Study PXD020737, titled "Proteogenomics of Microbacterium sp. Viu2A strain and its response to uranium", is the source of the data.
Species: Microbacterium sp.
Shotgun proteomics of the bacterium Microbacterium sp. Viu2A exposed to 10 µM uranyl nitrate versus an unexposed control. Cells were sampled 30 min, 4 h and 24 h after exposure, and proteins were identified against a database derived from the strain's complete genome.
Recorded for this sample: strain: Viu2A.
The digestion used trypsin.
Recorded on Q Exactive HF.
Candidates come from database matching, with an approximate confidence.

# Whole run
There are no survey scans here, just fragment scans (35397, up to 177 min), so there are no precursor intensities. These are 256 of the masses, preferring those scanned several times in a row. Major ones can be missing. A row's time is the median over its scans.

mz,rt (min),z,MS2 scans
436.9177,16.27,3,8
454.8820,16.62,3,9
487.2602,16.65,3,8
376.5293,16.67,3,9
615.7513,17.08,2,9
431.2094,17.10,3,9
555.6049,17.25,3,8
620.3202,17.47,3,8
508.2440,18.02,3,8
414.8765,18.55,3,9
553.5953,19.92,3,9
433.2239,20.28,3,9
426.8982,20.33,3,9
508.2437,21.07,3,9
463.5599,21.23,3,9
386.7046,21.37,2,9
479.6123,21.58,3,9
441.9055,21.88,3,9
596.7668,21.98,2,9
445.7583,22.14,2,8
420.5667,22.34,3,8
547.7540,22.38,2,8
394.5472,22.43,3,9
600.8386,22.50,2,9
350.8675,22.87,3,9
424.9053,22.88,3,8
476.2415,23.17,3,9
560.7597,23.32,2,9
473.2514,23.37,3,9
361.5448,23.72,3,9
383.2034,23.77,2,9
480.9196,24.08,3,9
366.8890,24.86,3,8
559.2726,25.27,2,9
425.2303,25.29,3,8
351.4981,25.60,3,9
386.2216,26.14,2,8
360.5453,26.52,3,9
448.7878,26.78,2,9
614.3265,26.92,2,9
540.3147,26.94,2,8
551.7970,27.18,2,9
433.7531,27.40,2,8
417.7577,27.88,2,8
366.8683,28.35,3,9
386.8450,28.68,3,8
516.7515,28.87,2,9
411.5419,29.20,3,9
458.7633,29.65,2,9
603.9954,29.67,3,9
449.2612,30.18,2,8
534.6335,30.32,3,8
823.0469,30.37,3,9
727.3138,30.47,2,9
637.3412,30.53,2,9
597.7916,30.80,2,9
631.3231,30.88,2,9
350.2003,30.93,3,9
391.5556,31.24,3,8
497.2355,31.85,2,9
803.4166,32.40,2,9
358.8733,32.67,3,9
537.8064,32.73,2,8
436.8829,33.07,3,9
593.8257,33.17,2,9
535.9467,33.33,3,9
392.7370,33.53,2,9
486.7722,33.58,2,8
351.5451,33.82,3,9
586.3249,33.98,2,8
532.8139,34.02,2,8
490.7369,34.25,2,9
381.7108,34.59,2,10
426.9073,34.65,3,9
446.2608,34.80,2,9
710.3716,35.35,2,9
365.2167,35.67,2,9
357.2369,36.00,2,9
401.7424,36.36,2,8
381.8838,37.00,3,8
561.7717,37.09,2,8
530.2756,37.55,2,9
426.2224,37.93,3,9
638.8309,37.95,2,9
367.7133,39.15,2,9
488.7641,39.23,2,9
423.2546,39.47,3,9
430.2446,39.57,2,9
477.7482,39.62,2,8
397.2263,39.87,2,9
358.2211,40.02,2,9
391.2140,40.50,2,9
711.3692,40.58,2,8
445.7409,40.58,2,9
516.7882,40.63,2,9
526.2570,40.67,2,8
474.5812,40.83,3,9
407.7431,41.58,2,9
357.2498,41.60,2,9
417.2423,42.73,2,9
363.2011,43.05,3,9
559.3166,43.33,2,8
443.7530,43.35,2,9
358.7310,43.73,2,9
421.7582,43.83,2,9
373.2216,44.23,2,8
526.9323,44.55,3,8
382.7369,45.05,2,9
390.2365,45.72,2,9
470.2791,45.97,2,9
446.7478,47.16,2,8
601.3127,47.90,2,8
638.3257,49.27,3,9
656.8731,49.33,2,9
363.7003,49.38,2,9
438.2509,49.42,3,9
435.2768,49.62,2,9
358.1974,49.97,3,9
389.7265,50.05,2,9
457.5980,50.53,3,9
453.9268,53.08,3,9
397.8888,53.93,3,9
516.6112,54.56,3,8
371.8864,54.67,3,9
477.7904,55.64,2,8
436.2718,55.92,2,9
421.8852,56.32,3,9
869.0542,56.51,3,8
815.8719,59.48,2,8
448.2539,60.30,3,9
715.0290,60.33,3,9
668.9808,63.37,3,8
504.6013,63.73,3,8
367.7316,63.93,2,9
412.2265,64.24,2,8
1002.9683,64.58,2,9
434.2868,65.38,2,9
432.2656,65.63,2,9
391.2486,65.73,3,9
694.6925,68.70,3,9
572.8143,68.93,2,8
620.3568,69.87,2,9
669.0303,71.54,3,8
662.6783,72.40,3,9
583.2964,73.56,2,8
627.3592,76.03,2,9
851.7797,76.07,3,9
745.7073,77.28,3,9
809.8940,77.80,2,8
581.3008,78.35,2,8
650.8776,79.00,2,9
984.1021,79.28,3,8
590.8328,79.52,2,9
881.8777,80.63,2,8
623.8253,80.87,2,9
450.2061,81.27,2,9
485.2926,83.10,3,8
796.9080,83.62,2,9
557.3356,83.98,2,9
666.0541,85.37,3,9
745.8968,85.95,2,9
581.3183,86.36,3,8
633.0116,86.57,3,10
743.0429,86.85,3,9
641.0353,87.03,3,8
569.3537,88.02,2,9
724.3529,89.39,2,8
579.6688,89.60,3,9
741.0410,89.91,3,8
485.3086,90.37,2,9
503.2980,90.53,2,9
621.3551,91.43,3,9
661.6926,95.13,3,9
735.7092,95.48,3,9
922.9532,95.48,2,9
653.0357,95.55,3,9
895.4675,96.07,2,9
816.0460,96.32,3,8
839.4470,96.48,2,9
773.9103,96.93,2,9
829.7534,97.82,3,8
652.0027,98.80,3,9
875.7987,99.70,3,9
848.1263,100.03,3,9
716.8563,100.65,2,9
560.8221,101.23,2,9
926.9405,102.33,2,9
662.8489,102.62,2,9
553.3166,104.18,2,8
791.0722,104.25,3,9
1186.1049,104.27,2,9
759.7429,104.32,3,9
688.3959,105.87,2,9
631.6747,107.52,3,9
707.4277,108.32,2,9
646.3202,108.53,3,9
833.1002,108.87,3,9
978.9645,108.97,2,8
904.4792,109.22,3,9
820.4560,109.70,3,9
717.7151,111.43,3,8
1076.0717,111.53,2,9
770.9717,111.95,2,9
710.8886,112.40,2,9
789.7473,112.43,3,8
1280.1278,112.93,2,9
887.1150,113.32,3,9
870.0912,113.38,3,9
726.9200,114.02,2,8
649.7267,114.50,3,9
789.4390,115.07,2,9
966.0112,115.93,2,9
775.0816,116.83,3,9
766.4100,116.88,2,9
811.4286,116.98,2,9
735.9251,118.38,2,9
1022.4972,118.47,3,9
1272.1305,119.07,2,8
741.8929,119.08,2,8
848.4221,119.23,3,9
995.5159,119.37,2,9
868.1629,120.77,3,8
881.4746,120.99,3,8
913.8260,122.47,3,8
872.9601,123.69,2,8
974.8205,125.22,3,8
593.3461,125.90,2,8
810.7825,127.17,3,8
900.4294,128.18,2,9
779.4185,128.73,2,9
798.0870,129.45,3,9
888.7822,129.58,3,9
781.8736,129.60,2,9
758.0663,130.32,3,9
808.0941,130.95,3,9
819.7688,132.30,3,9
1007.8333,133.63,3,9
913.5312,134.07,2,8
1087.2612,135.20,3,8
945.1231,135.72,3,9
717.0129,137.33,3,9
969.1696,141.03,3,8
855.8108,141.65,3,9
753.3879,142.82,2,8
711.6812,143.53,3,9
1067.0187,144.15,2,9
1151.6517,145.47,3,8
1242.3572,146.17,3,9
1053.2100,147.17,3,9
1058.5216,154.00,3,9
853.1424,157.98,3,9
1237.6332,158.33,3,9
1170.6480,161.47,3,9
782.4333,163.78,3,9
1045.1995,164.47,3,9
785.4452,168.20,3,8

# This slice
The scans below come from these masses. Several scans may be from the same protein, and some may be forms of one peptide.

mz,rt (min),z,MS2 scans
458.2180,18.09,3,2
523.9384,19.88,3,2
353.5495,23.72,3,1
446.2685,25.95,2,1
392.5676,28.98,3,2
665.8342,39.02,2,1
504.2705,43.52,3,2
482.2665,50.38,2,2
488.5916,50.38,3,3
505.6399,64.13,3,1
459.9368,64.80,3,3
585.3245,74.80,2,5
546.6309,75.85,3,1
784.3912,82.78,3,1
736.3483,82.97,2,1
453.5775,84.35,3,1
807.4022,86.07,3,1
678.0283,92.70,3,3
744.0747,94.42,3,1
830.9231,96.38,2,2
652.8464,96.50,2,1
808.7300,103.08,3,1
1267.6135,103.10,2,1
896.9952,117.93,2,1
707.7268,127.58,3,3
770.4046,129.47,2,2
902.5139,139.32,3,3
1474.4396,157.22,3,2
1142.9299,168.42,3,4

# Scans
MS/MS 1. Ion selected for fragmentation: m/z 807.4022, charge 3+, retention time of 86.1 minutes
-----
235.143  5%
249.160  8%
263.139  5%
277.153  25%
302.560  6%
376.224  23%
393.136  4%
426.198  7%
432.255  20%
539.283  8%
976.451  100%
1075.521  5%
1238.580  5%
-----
Candidates, best first: unassigned

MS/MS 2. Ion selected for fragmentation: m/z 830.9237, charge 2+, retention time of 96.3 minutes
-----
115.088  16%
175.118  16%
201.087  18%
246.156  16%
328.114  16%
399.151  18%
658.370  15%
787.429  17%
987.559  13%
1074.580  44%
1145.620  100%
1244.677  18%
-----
Candidates, best first:
#1 ESEAVASTVEGIIEAR: 0.99
From: Glycosyltransferase family 2 protein (F6W70_05895, A0AAD3X5U6, Microbacterium maritypicum)
Fragment matches: [(175.118, "y1"), (246.156, "y2"), (787.429, "y7"), (987.559, "y9"), (1074.580, "y10"), (1145.620, "y11"), (1244.677, "y12"), (658.370, "y13^2"), (328.114, "b3-18"), (399.151, "b4-18"), (201.087, "int EA")]

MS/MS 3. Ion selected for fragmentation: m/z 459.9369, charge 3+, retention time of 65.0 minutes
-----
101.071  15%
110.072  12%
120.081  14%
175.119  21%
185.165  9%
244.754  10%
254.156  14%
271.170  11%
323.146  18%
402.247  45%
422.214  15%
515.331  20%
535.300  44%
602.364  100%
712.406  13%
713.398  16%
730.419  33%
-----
Candidates, best first:
#1 VGHQILQSLNLR: 0.99
From: Flavodoxin-dependent (E)-4-hydroxy-3-methylbut-2-enyl-diphosphate synthase (ispG, A0ACD4B218, Microbacterium maritypicum)
Fragment matches: [(175.119, "y1"), (402.247, "y3"), (515.331, "y4"), (602.364, "y5"), (730.419, "y6"), (422.214, "b4"), (535.300, "b5"), (712.406, "y6-18"), (713.398, "y6-17"), (323.146, "int GHQ"), (101.071, "imm Q"), (110.072, "imm H")]

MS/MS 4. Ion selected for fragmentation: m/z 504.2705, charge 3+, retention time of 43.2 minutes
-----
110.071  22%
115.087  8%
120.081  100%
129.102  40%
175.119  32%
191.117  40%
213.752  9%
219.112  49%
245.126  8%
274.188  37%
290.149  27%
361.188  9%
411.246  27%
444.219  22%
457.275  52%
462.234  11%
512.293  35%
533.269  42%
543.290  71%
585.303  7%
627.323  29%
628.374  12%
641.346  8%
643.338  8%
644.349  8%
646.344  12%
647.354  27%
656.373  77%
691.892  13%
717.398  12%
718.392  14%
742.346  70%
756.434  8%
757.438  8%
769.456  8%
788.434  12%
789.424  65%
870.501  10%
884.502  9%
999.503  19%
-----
Candidates, best first:
#1 GTRVELLDDTHVR: 0.99
From: ATPase (F6W70_10945, A0AAD3ZXE1, Microbacterium maritypicum)
Fragment matches: [(175.119, "y1"), (274.188, "y2"), (411.246, "y3"), (512.293, "y4"), (627.323, "y5"), (742.346, "y6"), (543.290, "b5"), (656.373, "b6"), (769.456, "b7"), (999.503, "b9"), (718.392, "y12-18^2"), (628.374, "a6"), (110.071, "imm H")]

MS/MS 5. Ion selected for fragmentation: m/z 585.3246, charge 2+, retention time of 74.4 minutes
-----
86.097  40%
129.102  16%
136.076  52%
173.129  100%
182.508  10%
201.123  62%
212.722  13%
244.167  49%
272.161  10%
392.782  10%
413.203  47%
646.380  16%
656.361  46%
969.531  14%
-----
Candidates, best first:
#1 SLAELPSLDPK: 0.90
From: Glycerol-3-phosphate dehydrogenase/oxidase (F6W70_07620, A0AAD3X6D5, Microbacterium maritypicum)
Fragment matches: [(244.167, "y2"), (656.361, "y6"), (969.531, "y9"), (201.123, "b2"), (272.161, "b3"), (129.102, "y1-18"), (173.129, "a2"), (413.203, "int PSLD"), (86.097, "imm L/I")]

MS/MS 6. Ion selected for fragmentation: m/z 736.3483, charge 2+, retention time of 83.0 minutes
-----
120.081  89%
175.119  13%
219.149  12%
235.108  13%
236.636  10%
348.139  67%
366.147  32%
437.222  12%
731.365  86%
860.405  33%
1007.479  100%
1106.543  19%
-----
Candidates, best first:
#1 MSFVFEPTAEGTR: 0.90
From: ATPase (F6W70_10945, A0AAD3ZXE1, Microbacterium maritypicum)
Fragment matches: [(175.119, "y1"), (731.365, "y7"), (860.405, "y8"), (1007.479, "y9"), (1106.543, "y10"), (366.147, "b3"), (348.139, "b3-18"), (235.108, "int SF"), (120.081, "imm F")]

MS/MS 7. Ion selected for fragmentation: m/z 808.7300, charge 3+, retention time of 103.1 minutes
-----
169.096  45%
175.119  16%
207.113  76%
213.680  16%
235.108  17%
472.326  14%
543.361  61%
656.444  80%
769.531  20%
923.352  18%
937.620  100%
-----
Candidates, best first:
#1 SFESNPHAGDDGSADPALLAAILR: 0.90
From: SseB family protein (NMQ05_06575, A0ACD4B9T6, Microbacterium maritypicum)
Fragment matches: [(175.119, "y1"), (472.326, "y4"), (543.361, "y5"), (656.444, "y6"), (769.531, "y7"), (937.620, "y9"), (235.108, "b2"), (207.113, "a2"), (169.096, "int PA")]

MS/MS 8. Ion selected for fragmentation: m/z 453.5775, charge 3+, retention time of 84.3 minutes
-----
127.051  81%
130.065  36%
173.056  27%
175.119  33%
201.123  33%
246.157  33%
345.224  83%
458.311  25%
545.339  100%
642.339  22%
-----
Candidates, best first:
#1 GDLDRWASLVAR: 0.99
From: Phenylacetate-coenzyme A ligase (MLI01_12730, A0A4Y4B3Q9, Microbacterium maritypicum)
Fragment matches: [(175.119, "y1"), (246.157, "y2"), (345.224, "y3"), (458.311, "y4"), (545.339, "y5"), (173.056, "b2"), (642.339, "y11-18^2"), (201.123, "int SL")]

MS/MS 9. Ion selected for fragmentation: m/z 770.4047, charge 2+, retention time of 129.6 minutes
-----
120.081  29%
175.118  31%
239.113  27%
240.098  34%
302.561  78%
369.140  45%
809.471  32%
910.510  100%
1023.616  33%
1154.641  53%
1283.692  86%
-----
Candidates, best first:
#1 QQEMLTFLNIFR: 0.99
From: UDP-N-acetylglucosamine 1-carboxyvinyltransferase (murA, A0ACD4B1I0, Microbacterium maritypicum)
Fragment matches: [(175.118, "y1"), (809.471, "y6"), (910.510, "y7"), (1023.616, "y8"), (1154.641, "y9"), (1283.692, "y10"), (239.113, "b2-18"), (240.098, "b2-17"), (369.140, "b3-17"), (120.081, "imm F")]

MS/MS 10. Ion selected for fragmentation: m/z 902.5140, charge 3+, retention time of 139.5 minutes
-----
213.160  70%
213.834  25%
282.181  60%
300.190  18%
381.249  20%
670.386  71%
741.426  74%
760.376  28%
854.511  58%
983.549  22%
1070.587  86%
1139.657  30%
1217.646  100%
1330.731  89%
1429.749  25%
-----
Candidates, best first:
#1 VLSVIGDKEVVHVLFSEIAPLVADR: 0.90
From: Large ribosomal subunit protein bL17 (rplQ, A0A4Y4B5E9, Microbacterium maritypicum)
Fragment matches: [(670.386, "y6"), (741.426, "y7"), (854.511, "y8"), (983.549, "y9"), (1070.587, "y10"), (1217.646, "y11"), (1330.731, "y12"), (213.160, "b2"), (300.190, "b3"), (1139.657, "b11"), (282.181, "b3-18"), (381.249, "b4-18")]

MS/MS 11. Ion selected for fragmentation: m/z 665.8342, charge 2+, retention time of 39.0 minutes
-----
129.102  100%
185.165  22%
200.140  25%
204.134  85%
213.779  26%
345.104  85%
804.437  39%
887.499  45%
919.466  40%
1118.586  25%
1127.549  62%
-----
Candidates, best first:
#1 DGGDVIVRDAEGK: 0.90
From: NAD(P)H-binding protein (PWF71_12820, A0AAJ5V9B4, Microbacterium maritypicum)
Fragment matches: [(204.134, "y2"), (887.499, "y8"), (345.104, "b4"), (1127.549, "b11"), (129.102, "y1-18")]

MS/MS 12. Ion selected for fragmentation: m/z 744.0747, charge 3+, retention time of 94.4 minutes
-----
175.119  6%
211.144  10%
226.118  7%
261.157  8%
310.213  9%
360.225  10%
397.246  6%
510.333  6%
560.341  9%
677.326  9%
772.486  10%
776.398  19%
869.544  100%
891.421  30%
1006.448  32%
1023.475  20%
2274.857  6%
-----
Candidates, best first:
#1 DYRIEVDDKGAVPLVSLVGGK: 0.90
From: Glycerol-3-phosphate dehydrogenase/oxidase (F6W70_07620, A0AAD3X6D5, Microbacterium maritypicum)
Fragment matches: [(261.157, "y3"), (360.225, "y4"), (560.341, "y6"), (772.486, "y8"), (869.544, "y9"), (677.326, "b5"), (776.398, "b6"), (891.421, "b7"), (1006.448, "b8"), (211.144, "int PL"), (310.213, "int VPL"), (397.246, "int PLVS"), (510.333, "int PLVSL")]

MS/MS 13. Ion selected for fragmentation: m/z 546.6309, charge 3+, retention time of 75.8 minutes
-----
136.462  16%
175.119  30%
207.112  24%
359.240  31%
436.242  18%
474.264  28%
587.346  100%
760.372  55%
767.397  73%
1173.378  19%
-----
Candidates, best first:
#1 IGDRPIDFHLDALR: 0.90
From: UDP-N-acetylglucosamine 1-carboxyvinyltransferase (murA, A0ACD4B1I0, Microbacterium maritypicum)
Fragment matches: [(175.119, "y1"), (359.240, "y3"), (474.264, "y4"), (587.346, "y5"), (436.242, "y7^2"), (767.397, "b7")]

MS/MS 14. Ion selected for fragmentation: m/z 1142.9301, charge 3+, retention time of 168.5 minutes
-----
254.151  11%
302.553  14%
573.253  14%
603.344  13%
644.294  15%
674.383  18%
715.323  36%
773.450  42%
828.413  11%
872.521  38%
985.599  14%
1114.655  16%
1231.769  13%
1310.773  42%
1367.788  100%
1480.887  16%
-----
Candidates, best first:
#1 ADVTDAAALDAAFTEVEQQLGPVEIVVANAGITK: 0.90
From: Beta-ketoacyl-ACP reductase (NMQ05_08155, A0ACD4BAD6, Microbacterium maritypicum)
Fragment matches: [(603.344, "y6"), (674.383, "y7"), (773.450, "y8"), (872.521, "y9"), (985.599, "y10"), (1114.655, "y11"), (1310.773, "y13"), (1367.788, "y14"), (1480.887, "y15"), (573.253, "b6"), (644.294, "b7"), (715.323, "b8"), (828.413, "b9"), (254.151, "int GPV")]

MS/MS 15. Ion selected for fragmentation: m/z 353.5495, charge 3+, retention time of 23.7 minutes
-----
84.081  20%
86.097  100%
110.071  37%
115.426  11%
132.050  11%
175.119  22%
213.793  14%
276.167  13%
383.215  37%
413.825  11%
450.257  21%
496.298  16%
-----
Candidates, best first:
#1 RHGVLIHAR: 0.99
From: Aspartate kinase (NMQ05_13965, A0ACD4B3Z8, Microbacterium maritypicum)
Fragment matches: [(175.119, "y1"), (383.215, "y3"), (496.298, "y4"), (450.257, "b4"), (86.097, "imm L/I"), (110.071, "imm H")]

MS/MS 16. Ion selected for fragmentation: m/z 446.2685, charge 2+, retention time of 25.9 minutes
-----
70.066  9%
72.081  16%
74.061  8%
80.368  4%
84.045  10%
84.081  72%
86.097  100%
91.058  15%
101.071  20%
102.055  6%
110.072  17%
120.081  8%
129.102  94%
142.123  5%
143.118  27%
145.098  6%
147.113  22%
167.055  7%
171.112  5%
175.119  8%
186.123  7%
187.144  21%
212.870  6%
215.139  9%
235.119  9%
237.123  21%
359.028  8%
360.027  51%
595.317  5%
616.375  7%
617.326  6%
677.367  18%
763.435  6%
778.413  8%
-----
Candidates, best first:
#1 KFGAIVEK: 0.90
From: UDP-N-acetylglucosamine 1-carboxyvinyltransferase (murA, A0ACD4B1I0, Microbacterium maritypicum)
Fragment matches: [(147.113, "y1"), (763.435, "y7"), (616.375, "b6"), (129.102, "y1-18"), (72.081, "imm V"), (84.045, "imm E-18"), (84.081, "imm K-17"), (86.097, "imm L/I"), (102.055, "imm E"), (120.081, "imm F")]

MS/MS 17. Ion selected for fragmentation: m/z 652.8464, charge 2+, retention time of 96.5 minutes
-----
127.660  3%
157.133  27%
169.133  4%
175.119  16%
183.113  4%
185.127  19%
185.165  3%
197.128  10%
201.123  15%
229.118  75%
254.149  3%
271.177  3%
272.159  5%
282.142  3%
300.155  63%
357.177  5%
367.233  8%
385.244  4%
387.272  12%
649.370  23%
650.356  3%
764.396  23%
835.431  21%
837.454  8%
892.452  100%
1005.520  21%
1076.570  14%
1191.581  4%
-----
Candidates, best first:
#1 LDALGADFDVIR: 0.99
From: UDP-N-acetylglucosamine 1-carboxyvinyltransferase (murA, A0ACD4B1I0, Microbacterium maritypicum)
Fragment matches: [(175.119, "y1"), (387.272, "y3"), (649.370, "y5"), (764.396, "y6"), (835.431, "y7"), (892.452, "y8"), (1076.570, "y10"), (229.118, "b2"), (300.155, "b3"), (271.177, "y2-17"), (282.142, "b3-18"), (201.123, "a2"), (272.159, "a3"), (157.133, "int AL-28"), (185.127, "int AL"), (357.177, "int DALG")]

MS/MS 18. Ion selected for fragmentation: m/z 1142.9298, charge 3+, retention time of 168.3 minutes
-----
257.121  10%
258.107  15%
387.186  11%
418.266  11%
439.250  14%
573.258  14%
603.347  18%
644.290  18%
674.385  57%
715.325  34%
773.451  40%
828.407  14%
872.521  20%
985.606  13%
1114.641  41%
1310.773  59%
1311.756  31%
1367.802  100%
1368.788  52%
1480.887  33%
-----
The same precursor as scan 14 and at about the same time. The peaks in common include scan 14's y7, y8, y9, y10, y11, y13, y14 and y15.
Candidates, best first:
#1 ADVTDAAALDAAFTEVEQQLGPVEIVVANAGITK: 0.90
From: Beta-ketoacyl-ACP reductase (NMQ05_08155, A0ACD4BAD6, Microbacterium maritypicum)
Fragment matches: [(418.266, "y4"), (603.347, "y6"), (674.385, "y7"), (773.451, "y8"), (872.521, "y9"), (985.606, "y10"), (1114.641, "y11"), (1310.773, "y13"), (1367.802, "y14"), (1480.887, "y15"), (387.186, "b4"), (573.258, "b6"), (644.290, "b7"), (715.325, "b8"), (828.407, "b9"), (258.107, "int EQ")]

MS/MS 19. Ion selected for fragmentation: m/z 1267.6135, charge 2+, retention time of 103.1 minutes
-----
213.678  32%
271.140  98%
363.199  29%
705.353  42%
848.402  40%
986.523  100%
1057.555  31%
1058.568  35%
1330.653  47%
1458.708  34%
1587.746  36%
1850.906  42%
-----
Candidates, best first:
#1 AAQVWEYVEQGTDAPLAGGDLSTR: 0.90
From: Glycerol-3-phosphate dehydrogenase/oxidase (F6W70_07620, A0AAD3X6D5, Microbacterium maritypicum)
Fragment matches: [(363.199, "y3"), (705.353, "y7"), (986.523, "y10"), (1057.555, "y11"), (1330.653, "y14"), (1458.708, "y15"), (1587.746, "y16"), (271.140, "b3"), (848.402, "b7"), (1058.568, "y11+i")]

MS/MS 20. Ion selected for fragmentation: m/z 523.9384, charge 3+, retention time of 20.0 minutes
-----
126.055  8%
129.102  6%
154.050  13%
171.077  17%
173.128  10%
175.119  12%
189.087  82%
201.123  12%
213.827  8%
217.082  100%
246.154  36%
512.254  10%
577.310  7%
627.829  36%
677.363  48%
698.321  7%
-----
Candidates, best first:
#1 SEVTVTVRGEHEAR: 0.99
From: SIMPL domain-containing protein (MLI01_30130, A0A4Y4B8L2, Microbacterium maritypicum)
Fragment matches: [(175.119, "y1"), (246.154, "y2"), (512.254, "y4"), (698.321, "y6"), (577.310, "y10^2"), (627.829, "y11^2"), (677.363, "y12^2"), (217.082, "b2"), (189.087, "a2"), (173.128, "int VT-28"), (201.123, "int VT")]

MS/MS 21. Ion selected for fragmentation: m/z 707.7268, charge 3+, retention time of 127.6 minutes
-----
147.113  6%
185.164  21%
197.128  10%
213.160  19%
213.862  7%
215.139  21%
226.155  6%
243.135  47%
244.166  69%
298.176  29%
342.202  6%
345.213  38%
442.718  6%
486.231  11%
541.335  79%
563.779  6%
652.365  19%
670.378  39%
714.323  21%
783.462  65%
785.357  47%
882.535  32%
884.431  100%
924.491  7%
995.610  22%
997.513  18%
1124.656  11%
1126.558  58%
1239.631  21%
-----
Candidates, best first:
#1 KGDNAPMAVIELVLEPVTPK: 0.99
From: Large ribosomal subunit protein bL17 (rplQ, A0A4Y4B5E9, Microbacterium maritypicum)
Fragment matches: [(147.113, "y1"), (244.166, "y2"), (345.213, "y3"), (541.335, "y5"), (670.378, "y6"), (783.462, "y7"), (882.535, "y8"), (995.610, "y9"), (1124.656, "y10"), (486.231, "b5"), (714.323, "b7"), (785.357, "b8"), (884.431, "b9"), (442.718, "b9^2"), (997.513, "b10"), (1126.558, "b11"), (563.779, "b11^2"), (1239.631, "b12"), (226.155, "y2-18"), (652.365, "y6-18"), (185.164, "int VI-28"), (197.128, "int PV"), (213.160, "int VI"), (215.139, "int IE-28"), (243.135, "int IE"), (298.176, "int PVT"), (342.202, "int VIE")]

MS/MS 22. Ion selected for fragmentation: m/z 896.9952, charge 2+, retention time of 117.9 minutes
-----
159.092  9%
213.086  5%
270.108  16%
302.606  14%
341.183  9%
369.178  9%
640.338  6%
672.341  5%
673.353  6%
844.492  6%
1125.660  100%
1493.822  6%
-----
Candidates, best first:
#1 DALPDGVPALTGDVLAIR: 0.60
From: UDP-N-acetylglucosamine 1-carboxyvinyltransferase (murA, A0ACD4B1I0, Microbacterium maritypicum), if the peptide is right
Fragment matches: [(844.492, "y8"), (1125.660, "y11"), (1493.822, "y15"), (213.086, "int PD"), (270.108, "int PDG"), (369.178, "int PDGV")]

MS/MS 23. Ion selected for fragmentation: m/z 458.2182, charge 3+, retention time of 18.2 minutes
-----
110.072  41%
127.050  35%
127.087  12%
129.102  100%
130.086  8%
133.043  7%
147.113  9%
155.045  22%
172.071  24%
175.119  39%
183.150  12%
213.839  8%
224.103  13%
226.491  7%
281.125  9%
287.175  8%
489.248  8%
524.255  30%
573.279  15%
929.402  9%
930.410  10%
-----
Candidates, best first:
#1 GNGPC[+57.0215]NAERLER: 0.90
From: 1,2-phenylacetyl-CoA epoxidase subunit A (paaA, A0AAJ5VD30, Microbacterium maritypicum)
Fragment matches: [(175.119, "y1"), (287.175, "y4^2"), (524.255, "y8^2"), (172.071, "b2"), (155.045, "b2-17"), (133.043, "imm C(cam)")]

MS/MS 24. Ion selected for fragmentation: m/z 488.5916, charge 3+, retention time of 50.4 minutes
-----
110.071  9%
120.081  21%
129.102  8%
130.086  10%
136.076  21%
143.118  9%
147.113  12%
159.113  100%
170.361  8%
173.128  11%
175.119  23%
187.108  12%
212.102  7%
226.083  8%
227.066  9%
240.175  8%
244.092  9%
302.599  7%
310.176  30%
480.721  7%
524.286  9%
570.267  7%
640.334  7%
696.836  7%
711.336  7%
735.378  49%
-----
Candidates, best first: unidentified

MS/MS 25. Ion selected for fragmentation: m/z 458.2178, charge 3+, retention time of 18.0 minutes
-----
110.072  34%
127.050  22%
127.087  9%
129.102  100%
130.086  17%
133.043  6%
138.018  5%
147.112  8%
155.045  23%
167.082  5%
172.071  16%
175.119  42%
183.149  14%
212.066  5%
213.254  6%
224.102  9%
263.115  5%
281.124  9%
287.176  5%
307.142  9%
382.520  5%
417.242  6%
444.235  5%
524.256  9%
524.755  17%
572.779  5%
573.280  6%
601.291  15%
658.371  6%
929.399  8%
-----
The same precursor as scan 23 and at about the same time. The peaks in common include scan 23's b2, y1, y4^2 and y8^2.
Candidates, best first:
#1 GNGPC[+57.0215]NAERLER: 0.99
From: 1,2-phenylacetyl-CoA epoxidase subunit A (paaA, A0AAJ5VD30, Microbacterium maritypicum)
Fragment matches: [(175.119, "y1"), (417.242, "y3"), (287.176, "y4^2"), (444.235, "y7^2"), (524.256, "y8^2"), (572.779, "y9^2"), (601.291, "y10^2"), (172.071, "b2"), (155.045, "b2-17"), (212.066, "b3-17"), (133.043, "imm C(cam)"), (573.280, "y9^2+i")]

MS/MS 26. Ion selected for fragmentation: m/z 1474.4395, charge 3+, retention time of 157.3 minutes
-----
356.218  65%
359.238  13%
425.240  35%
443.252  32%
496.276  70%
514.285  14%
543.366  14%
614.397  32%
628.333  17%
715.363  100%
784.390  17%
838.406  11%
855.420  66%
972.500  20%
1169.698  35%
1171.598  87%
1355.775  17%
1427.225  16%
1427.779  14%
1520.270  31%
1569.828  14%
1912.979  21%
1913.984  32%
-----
Candidates, best first: unknown

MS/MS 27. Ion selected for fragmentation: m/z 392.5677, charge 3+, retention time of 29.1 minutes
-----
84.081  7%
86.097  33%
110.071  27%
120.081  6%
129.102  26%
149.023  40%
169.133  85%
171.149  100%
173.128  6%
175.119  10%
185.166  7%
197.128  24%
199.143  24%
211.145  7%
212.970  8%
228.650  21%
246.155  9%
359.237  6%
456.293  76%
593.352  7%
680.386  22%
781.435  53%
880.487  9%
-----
Candidates, best first:
#1 VVPVTSHPLAR: 0.90
Fragment matches: [(175.119, "y1"), (246.155, "y2"), (359.237, "y3"), (456.293, "y4"), (228.650, "y4^2"), (593.352, "y5"), (680.386, "y6"), (781.435, "y7"), (880.487, "y8"), (199.143, "b2"), (171.149, "a2"), (169.133, "int VP-28"), (197.128, "int VP"), (211.145, "int PL"), (86.097, "imm L/I"), (110.071, "imm H")]

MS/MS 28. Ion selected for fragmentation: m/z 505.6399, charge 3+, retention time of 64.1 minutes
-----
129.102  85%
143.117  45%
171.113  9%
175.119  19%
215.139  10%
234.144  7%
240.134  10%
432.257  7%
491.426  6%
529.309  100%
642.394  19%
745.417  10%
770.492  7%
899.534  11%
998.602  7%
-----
Candidates, best first:
#1 KFGAIVEKLPSGIR: 0.99
From: UDP-N-acetylglucosamine 1-carboxyvinyltransferase (murA, A0ACD4B1I0, Microbacterium maritypicum)
Fragment matches: [(175.119, "y1"), (432.257, "y4"), (529.309, "y5"), (642.394, "y6"), (770.492, "y7"), (899.534, "y8"), (998.602, "y9"), (745.417, "b7"), (143.117, "int GI-28"), (171.113, "int GI")]

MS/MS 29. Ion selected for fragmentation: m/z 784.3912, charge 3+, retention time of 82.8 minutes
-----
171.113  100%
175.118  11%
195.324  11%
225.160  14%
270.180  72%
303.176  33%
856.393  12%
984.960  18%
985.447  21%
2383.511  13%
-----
Candidates, best first:
#1 VAVLGAEPWSNEMRHELEQR: 0.90
From: Phenylacetate-coenzyme A ligase (MLI01_12730, A0A4Y4B3Q9, Microbacterium maritypicum)
Fragment matches: [(175.118, "y1"), (303.176, "y2"), (856.393, "y13^2"), (984.960, "y16^2"), (171.113, "b2"), (270.180, "b3")]

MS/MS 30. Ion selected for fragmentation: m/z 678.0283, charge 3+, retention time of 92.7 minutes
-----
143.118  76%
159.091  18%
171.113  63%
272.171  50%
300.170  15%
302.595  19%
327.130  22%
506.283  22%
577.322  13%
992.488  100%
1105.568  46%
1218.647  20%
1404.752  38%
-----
Candidates, best first:
#1 VAEGSAIWLLAQDTAPHPR: 0.90
From: Glycosyltransferase family 2 protein (F6W70_05895, A0AAD3X5U6, Microbacterium maritypicum)
Fragment matches: [(272.171, "y2"), (506.283, "y4"), (577.322, "y5"), (992.488, "y9"), (1105.568, "y10"), (1218.647, "y11"), (1404.752, "y12"), (171.113, "b2"), (143.118, "a2"), (300.170, "int IW"), (159.091, "imm W")]

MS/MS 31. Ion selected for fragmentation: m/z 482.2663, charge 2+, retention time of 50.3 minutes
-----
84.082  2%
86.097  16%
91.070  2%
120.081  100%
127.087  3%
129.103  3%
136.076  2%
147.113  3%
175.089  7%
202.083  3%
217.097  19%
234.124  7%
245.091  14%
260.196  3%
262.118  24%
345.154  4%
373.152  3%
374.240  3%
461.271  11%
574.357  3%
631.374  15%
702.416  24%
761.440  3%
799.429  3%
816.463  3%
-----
Candidates, best first:
#1 FNAGLSNLK: 0.99
From: ABC transporter permease subunit (F6W70_11665, A0AAD3X0I1, Microbacterium maritypicum)
Fragment matches: [(147.113, "y1"), (260.196, "y2"), (374.240, "y3"), (461.271, "y4"), (574.357, "y5"), (631.374, "y6"), (702.416, "y7"), (816.463, "y8"), (262.118, "b2"), (129.103, "y1-18"), (799.429, "y8-17"), (245.091, "b2-17"), (373.152, "b4-17"), (234.124, "a2"), (202.083, "int SN"), (84.082, "imm K-17"), (86.097, "imm L/I"), (120.081, "imm F")]

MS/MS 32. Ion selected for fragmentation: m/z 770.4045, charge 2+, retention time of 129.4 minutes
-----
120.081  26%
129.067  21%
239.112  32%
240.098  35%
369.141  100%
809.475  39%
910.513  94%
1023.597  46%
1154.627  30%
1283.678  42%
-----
The same precursor as scan 9 and at about the same time. Recurring here: scan 9's y7, y8, y9 and y10.
Candidates, best first:
#1 QQEMLTFLNIFR: 0.90
From: UDP-N-acetylglucosamine 1-carboxyvinyltransferase (murA, A0ACD4B1I0, Microbacterium maritypicum)
Fragment matches: [(910.513, "y7"), (1023.597, "y8"), (1154.627, "y9"), (1283.678, "y10"), (239.112, "b2-18"), (240.098, "b2-17"), (369.141, "b3-17"), (120.081, "imm F")]

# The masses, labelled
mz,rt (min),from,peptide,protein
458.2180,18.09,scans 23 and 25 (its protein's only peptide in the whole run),GNGPC[+57.0215]NAERLER,paaA (rests on one peptide)
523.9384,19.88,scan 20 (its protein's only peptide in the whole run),SEVTVTVRGEHEAR,SIMPL domain-containing protein (A0A4Y4B8L2) (rests on one peptide)
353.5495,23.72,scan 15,RHGVLIHAR,Aspartate kinase (A0ACD4B3Z8)
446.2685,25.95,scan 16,KFGAIVEK,murA
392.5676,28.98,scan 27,VVPVTSHPLAR,-
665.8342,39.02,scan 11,DGGDVIVRDAEGK,NAD(P)H-binding protein (A0AAJ5V9B4)
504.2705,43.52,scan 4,GTRVELLDDTHVR,ATPase (A0AAD3ZXE1)
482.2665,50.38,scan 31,FNAGLSNLK,ABC transporter permease subunit (A0AAD3X0I1)
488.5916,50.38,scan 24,unassigned,-
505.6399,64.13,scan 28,KFGAIVEKLPSGIR,murA
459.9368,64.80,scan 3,VGHQILQSLNLR,ispG
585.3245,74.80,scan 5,SLAELPSLDPK,Glycerol-3-phosphate dehydrogenase/oxidase (A0AAD3X6D5)
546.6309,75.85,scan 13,IGDRPIDFHLDALR,murA
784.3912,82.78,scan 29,VAVLGAEPWSNEMRHELEQR,Phenylacetate-coenzyme A ligase (A0A4Y4B3Q9)
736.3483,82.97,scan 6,MSFVFEPTAEGTR,ATPase (A0AAD3ZXE1)
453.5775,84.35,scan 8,GDLDRWASLVAR,Phenylacetate-coenzyme A ligase (A0A4Y4B3Q9)
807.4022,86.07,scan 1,unassigned,-
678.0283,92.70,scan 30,VAEGSAIWLLAQDTAPHPR,Glycosyltransferase family 2 protein (A0AAD3X5U6)
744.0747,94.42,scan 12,DYRIEVDDKGAVPLVSLVGGK,Glycerol-3-phosphate dehydrogenase/oxidase (A0AAD3X6D5)
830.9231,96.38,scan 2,ESEAVASTVEGIIEAR,Glycosyltransferase family 2 protein (A0AAD3X5U6)
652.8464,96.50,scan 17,LDALGADFDVIR,murA
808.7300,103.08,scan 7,SFESNPHAGDDGSADPALLAAILR,SseB family protein (A0ACD4B9T6)
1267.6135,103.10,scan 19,AAQVWEYVEQGTDAPLAGGDLSTR,Glycerol-3-phosphate dehydrogenase/oxidase (A0AAD3X6D5)
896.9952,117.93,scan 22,DALPDGVPALTGDVLAIR (uncertain),"murA, if the peptide is right"
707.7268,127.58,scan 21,KGDNAPMAVIELVLEPVTPK,rplQ
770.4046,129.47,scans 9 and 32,QQEMLTFLNIFR,murA
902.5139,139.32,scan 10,VLSVIGDKEVVHVLFSEIAPLVADR,rplQ
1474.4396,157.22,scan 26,unassigned,-
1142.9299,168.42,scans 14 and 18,ADVTDAAALDAAFTEVEQQLGPVEIVVANAGITK,Beta-ketoacyl-ACP reductase (A0ACD4BAD6)

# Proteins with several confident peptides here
- Scans 2 and 30: 2 peptides of Glycosyltransferase family 2 protein (F6W70_05895, A0AAD3X5U6, Microbacterium maritypicum). These scans cover residues 51-66 and 82-100 of its 1004 residues.
- Scans 4 and 6: 2 peptides of ATPase (F6W70_10945, A0AAD3ZXE1, Microbacterium maritypicum). These scans cover residues 111-123 and 170-182 of its 325 residues.
- Scans 5, 12 and 19: 3 peptides of Glycerol-3-phosphate dehydrogenase/oxidase (F6W70_07620, A0AAD3X6D5, Microbacterium maritypicum). These scans cover residues 168-178, 377-397 and 468-491 of its 569 residues.
- Scans 8 and 29: 2 peptides of Phenylacetate-coenzyme A ligase (MLI01_12730, A0A4Y4B3Q9, Microbacterium maritypicum). These scans cover residues 120-131 and 221-240 of its 441 residues.
- Scans 9, 13, 16, 17, 28 and 32: 5 peptides of UDP-N-acetylglucosamine 1-carboxyvinyltransferase (murA, A0ACD4B1I0, Microbacterium maritypicum). These scans cover residues 139-166, 279-290 and 444-455 of its 455 residues. Scan 22 may belong here too.
- Scans 10 and 21: 2 peptides of Large ribosomal subunit protein bL17 (rplQ, A0A4Y4B5E9, Microbacterium maritypicum). These scans cover residues 66-90 and 104-123 of its 186 residues.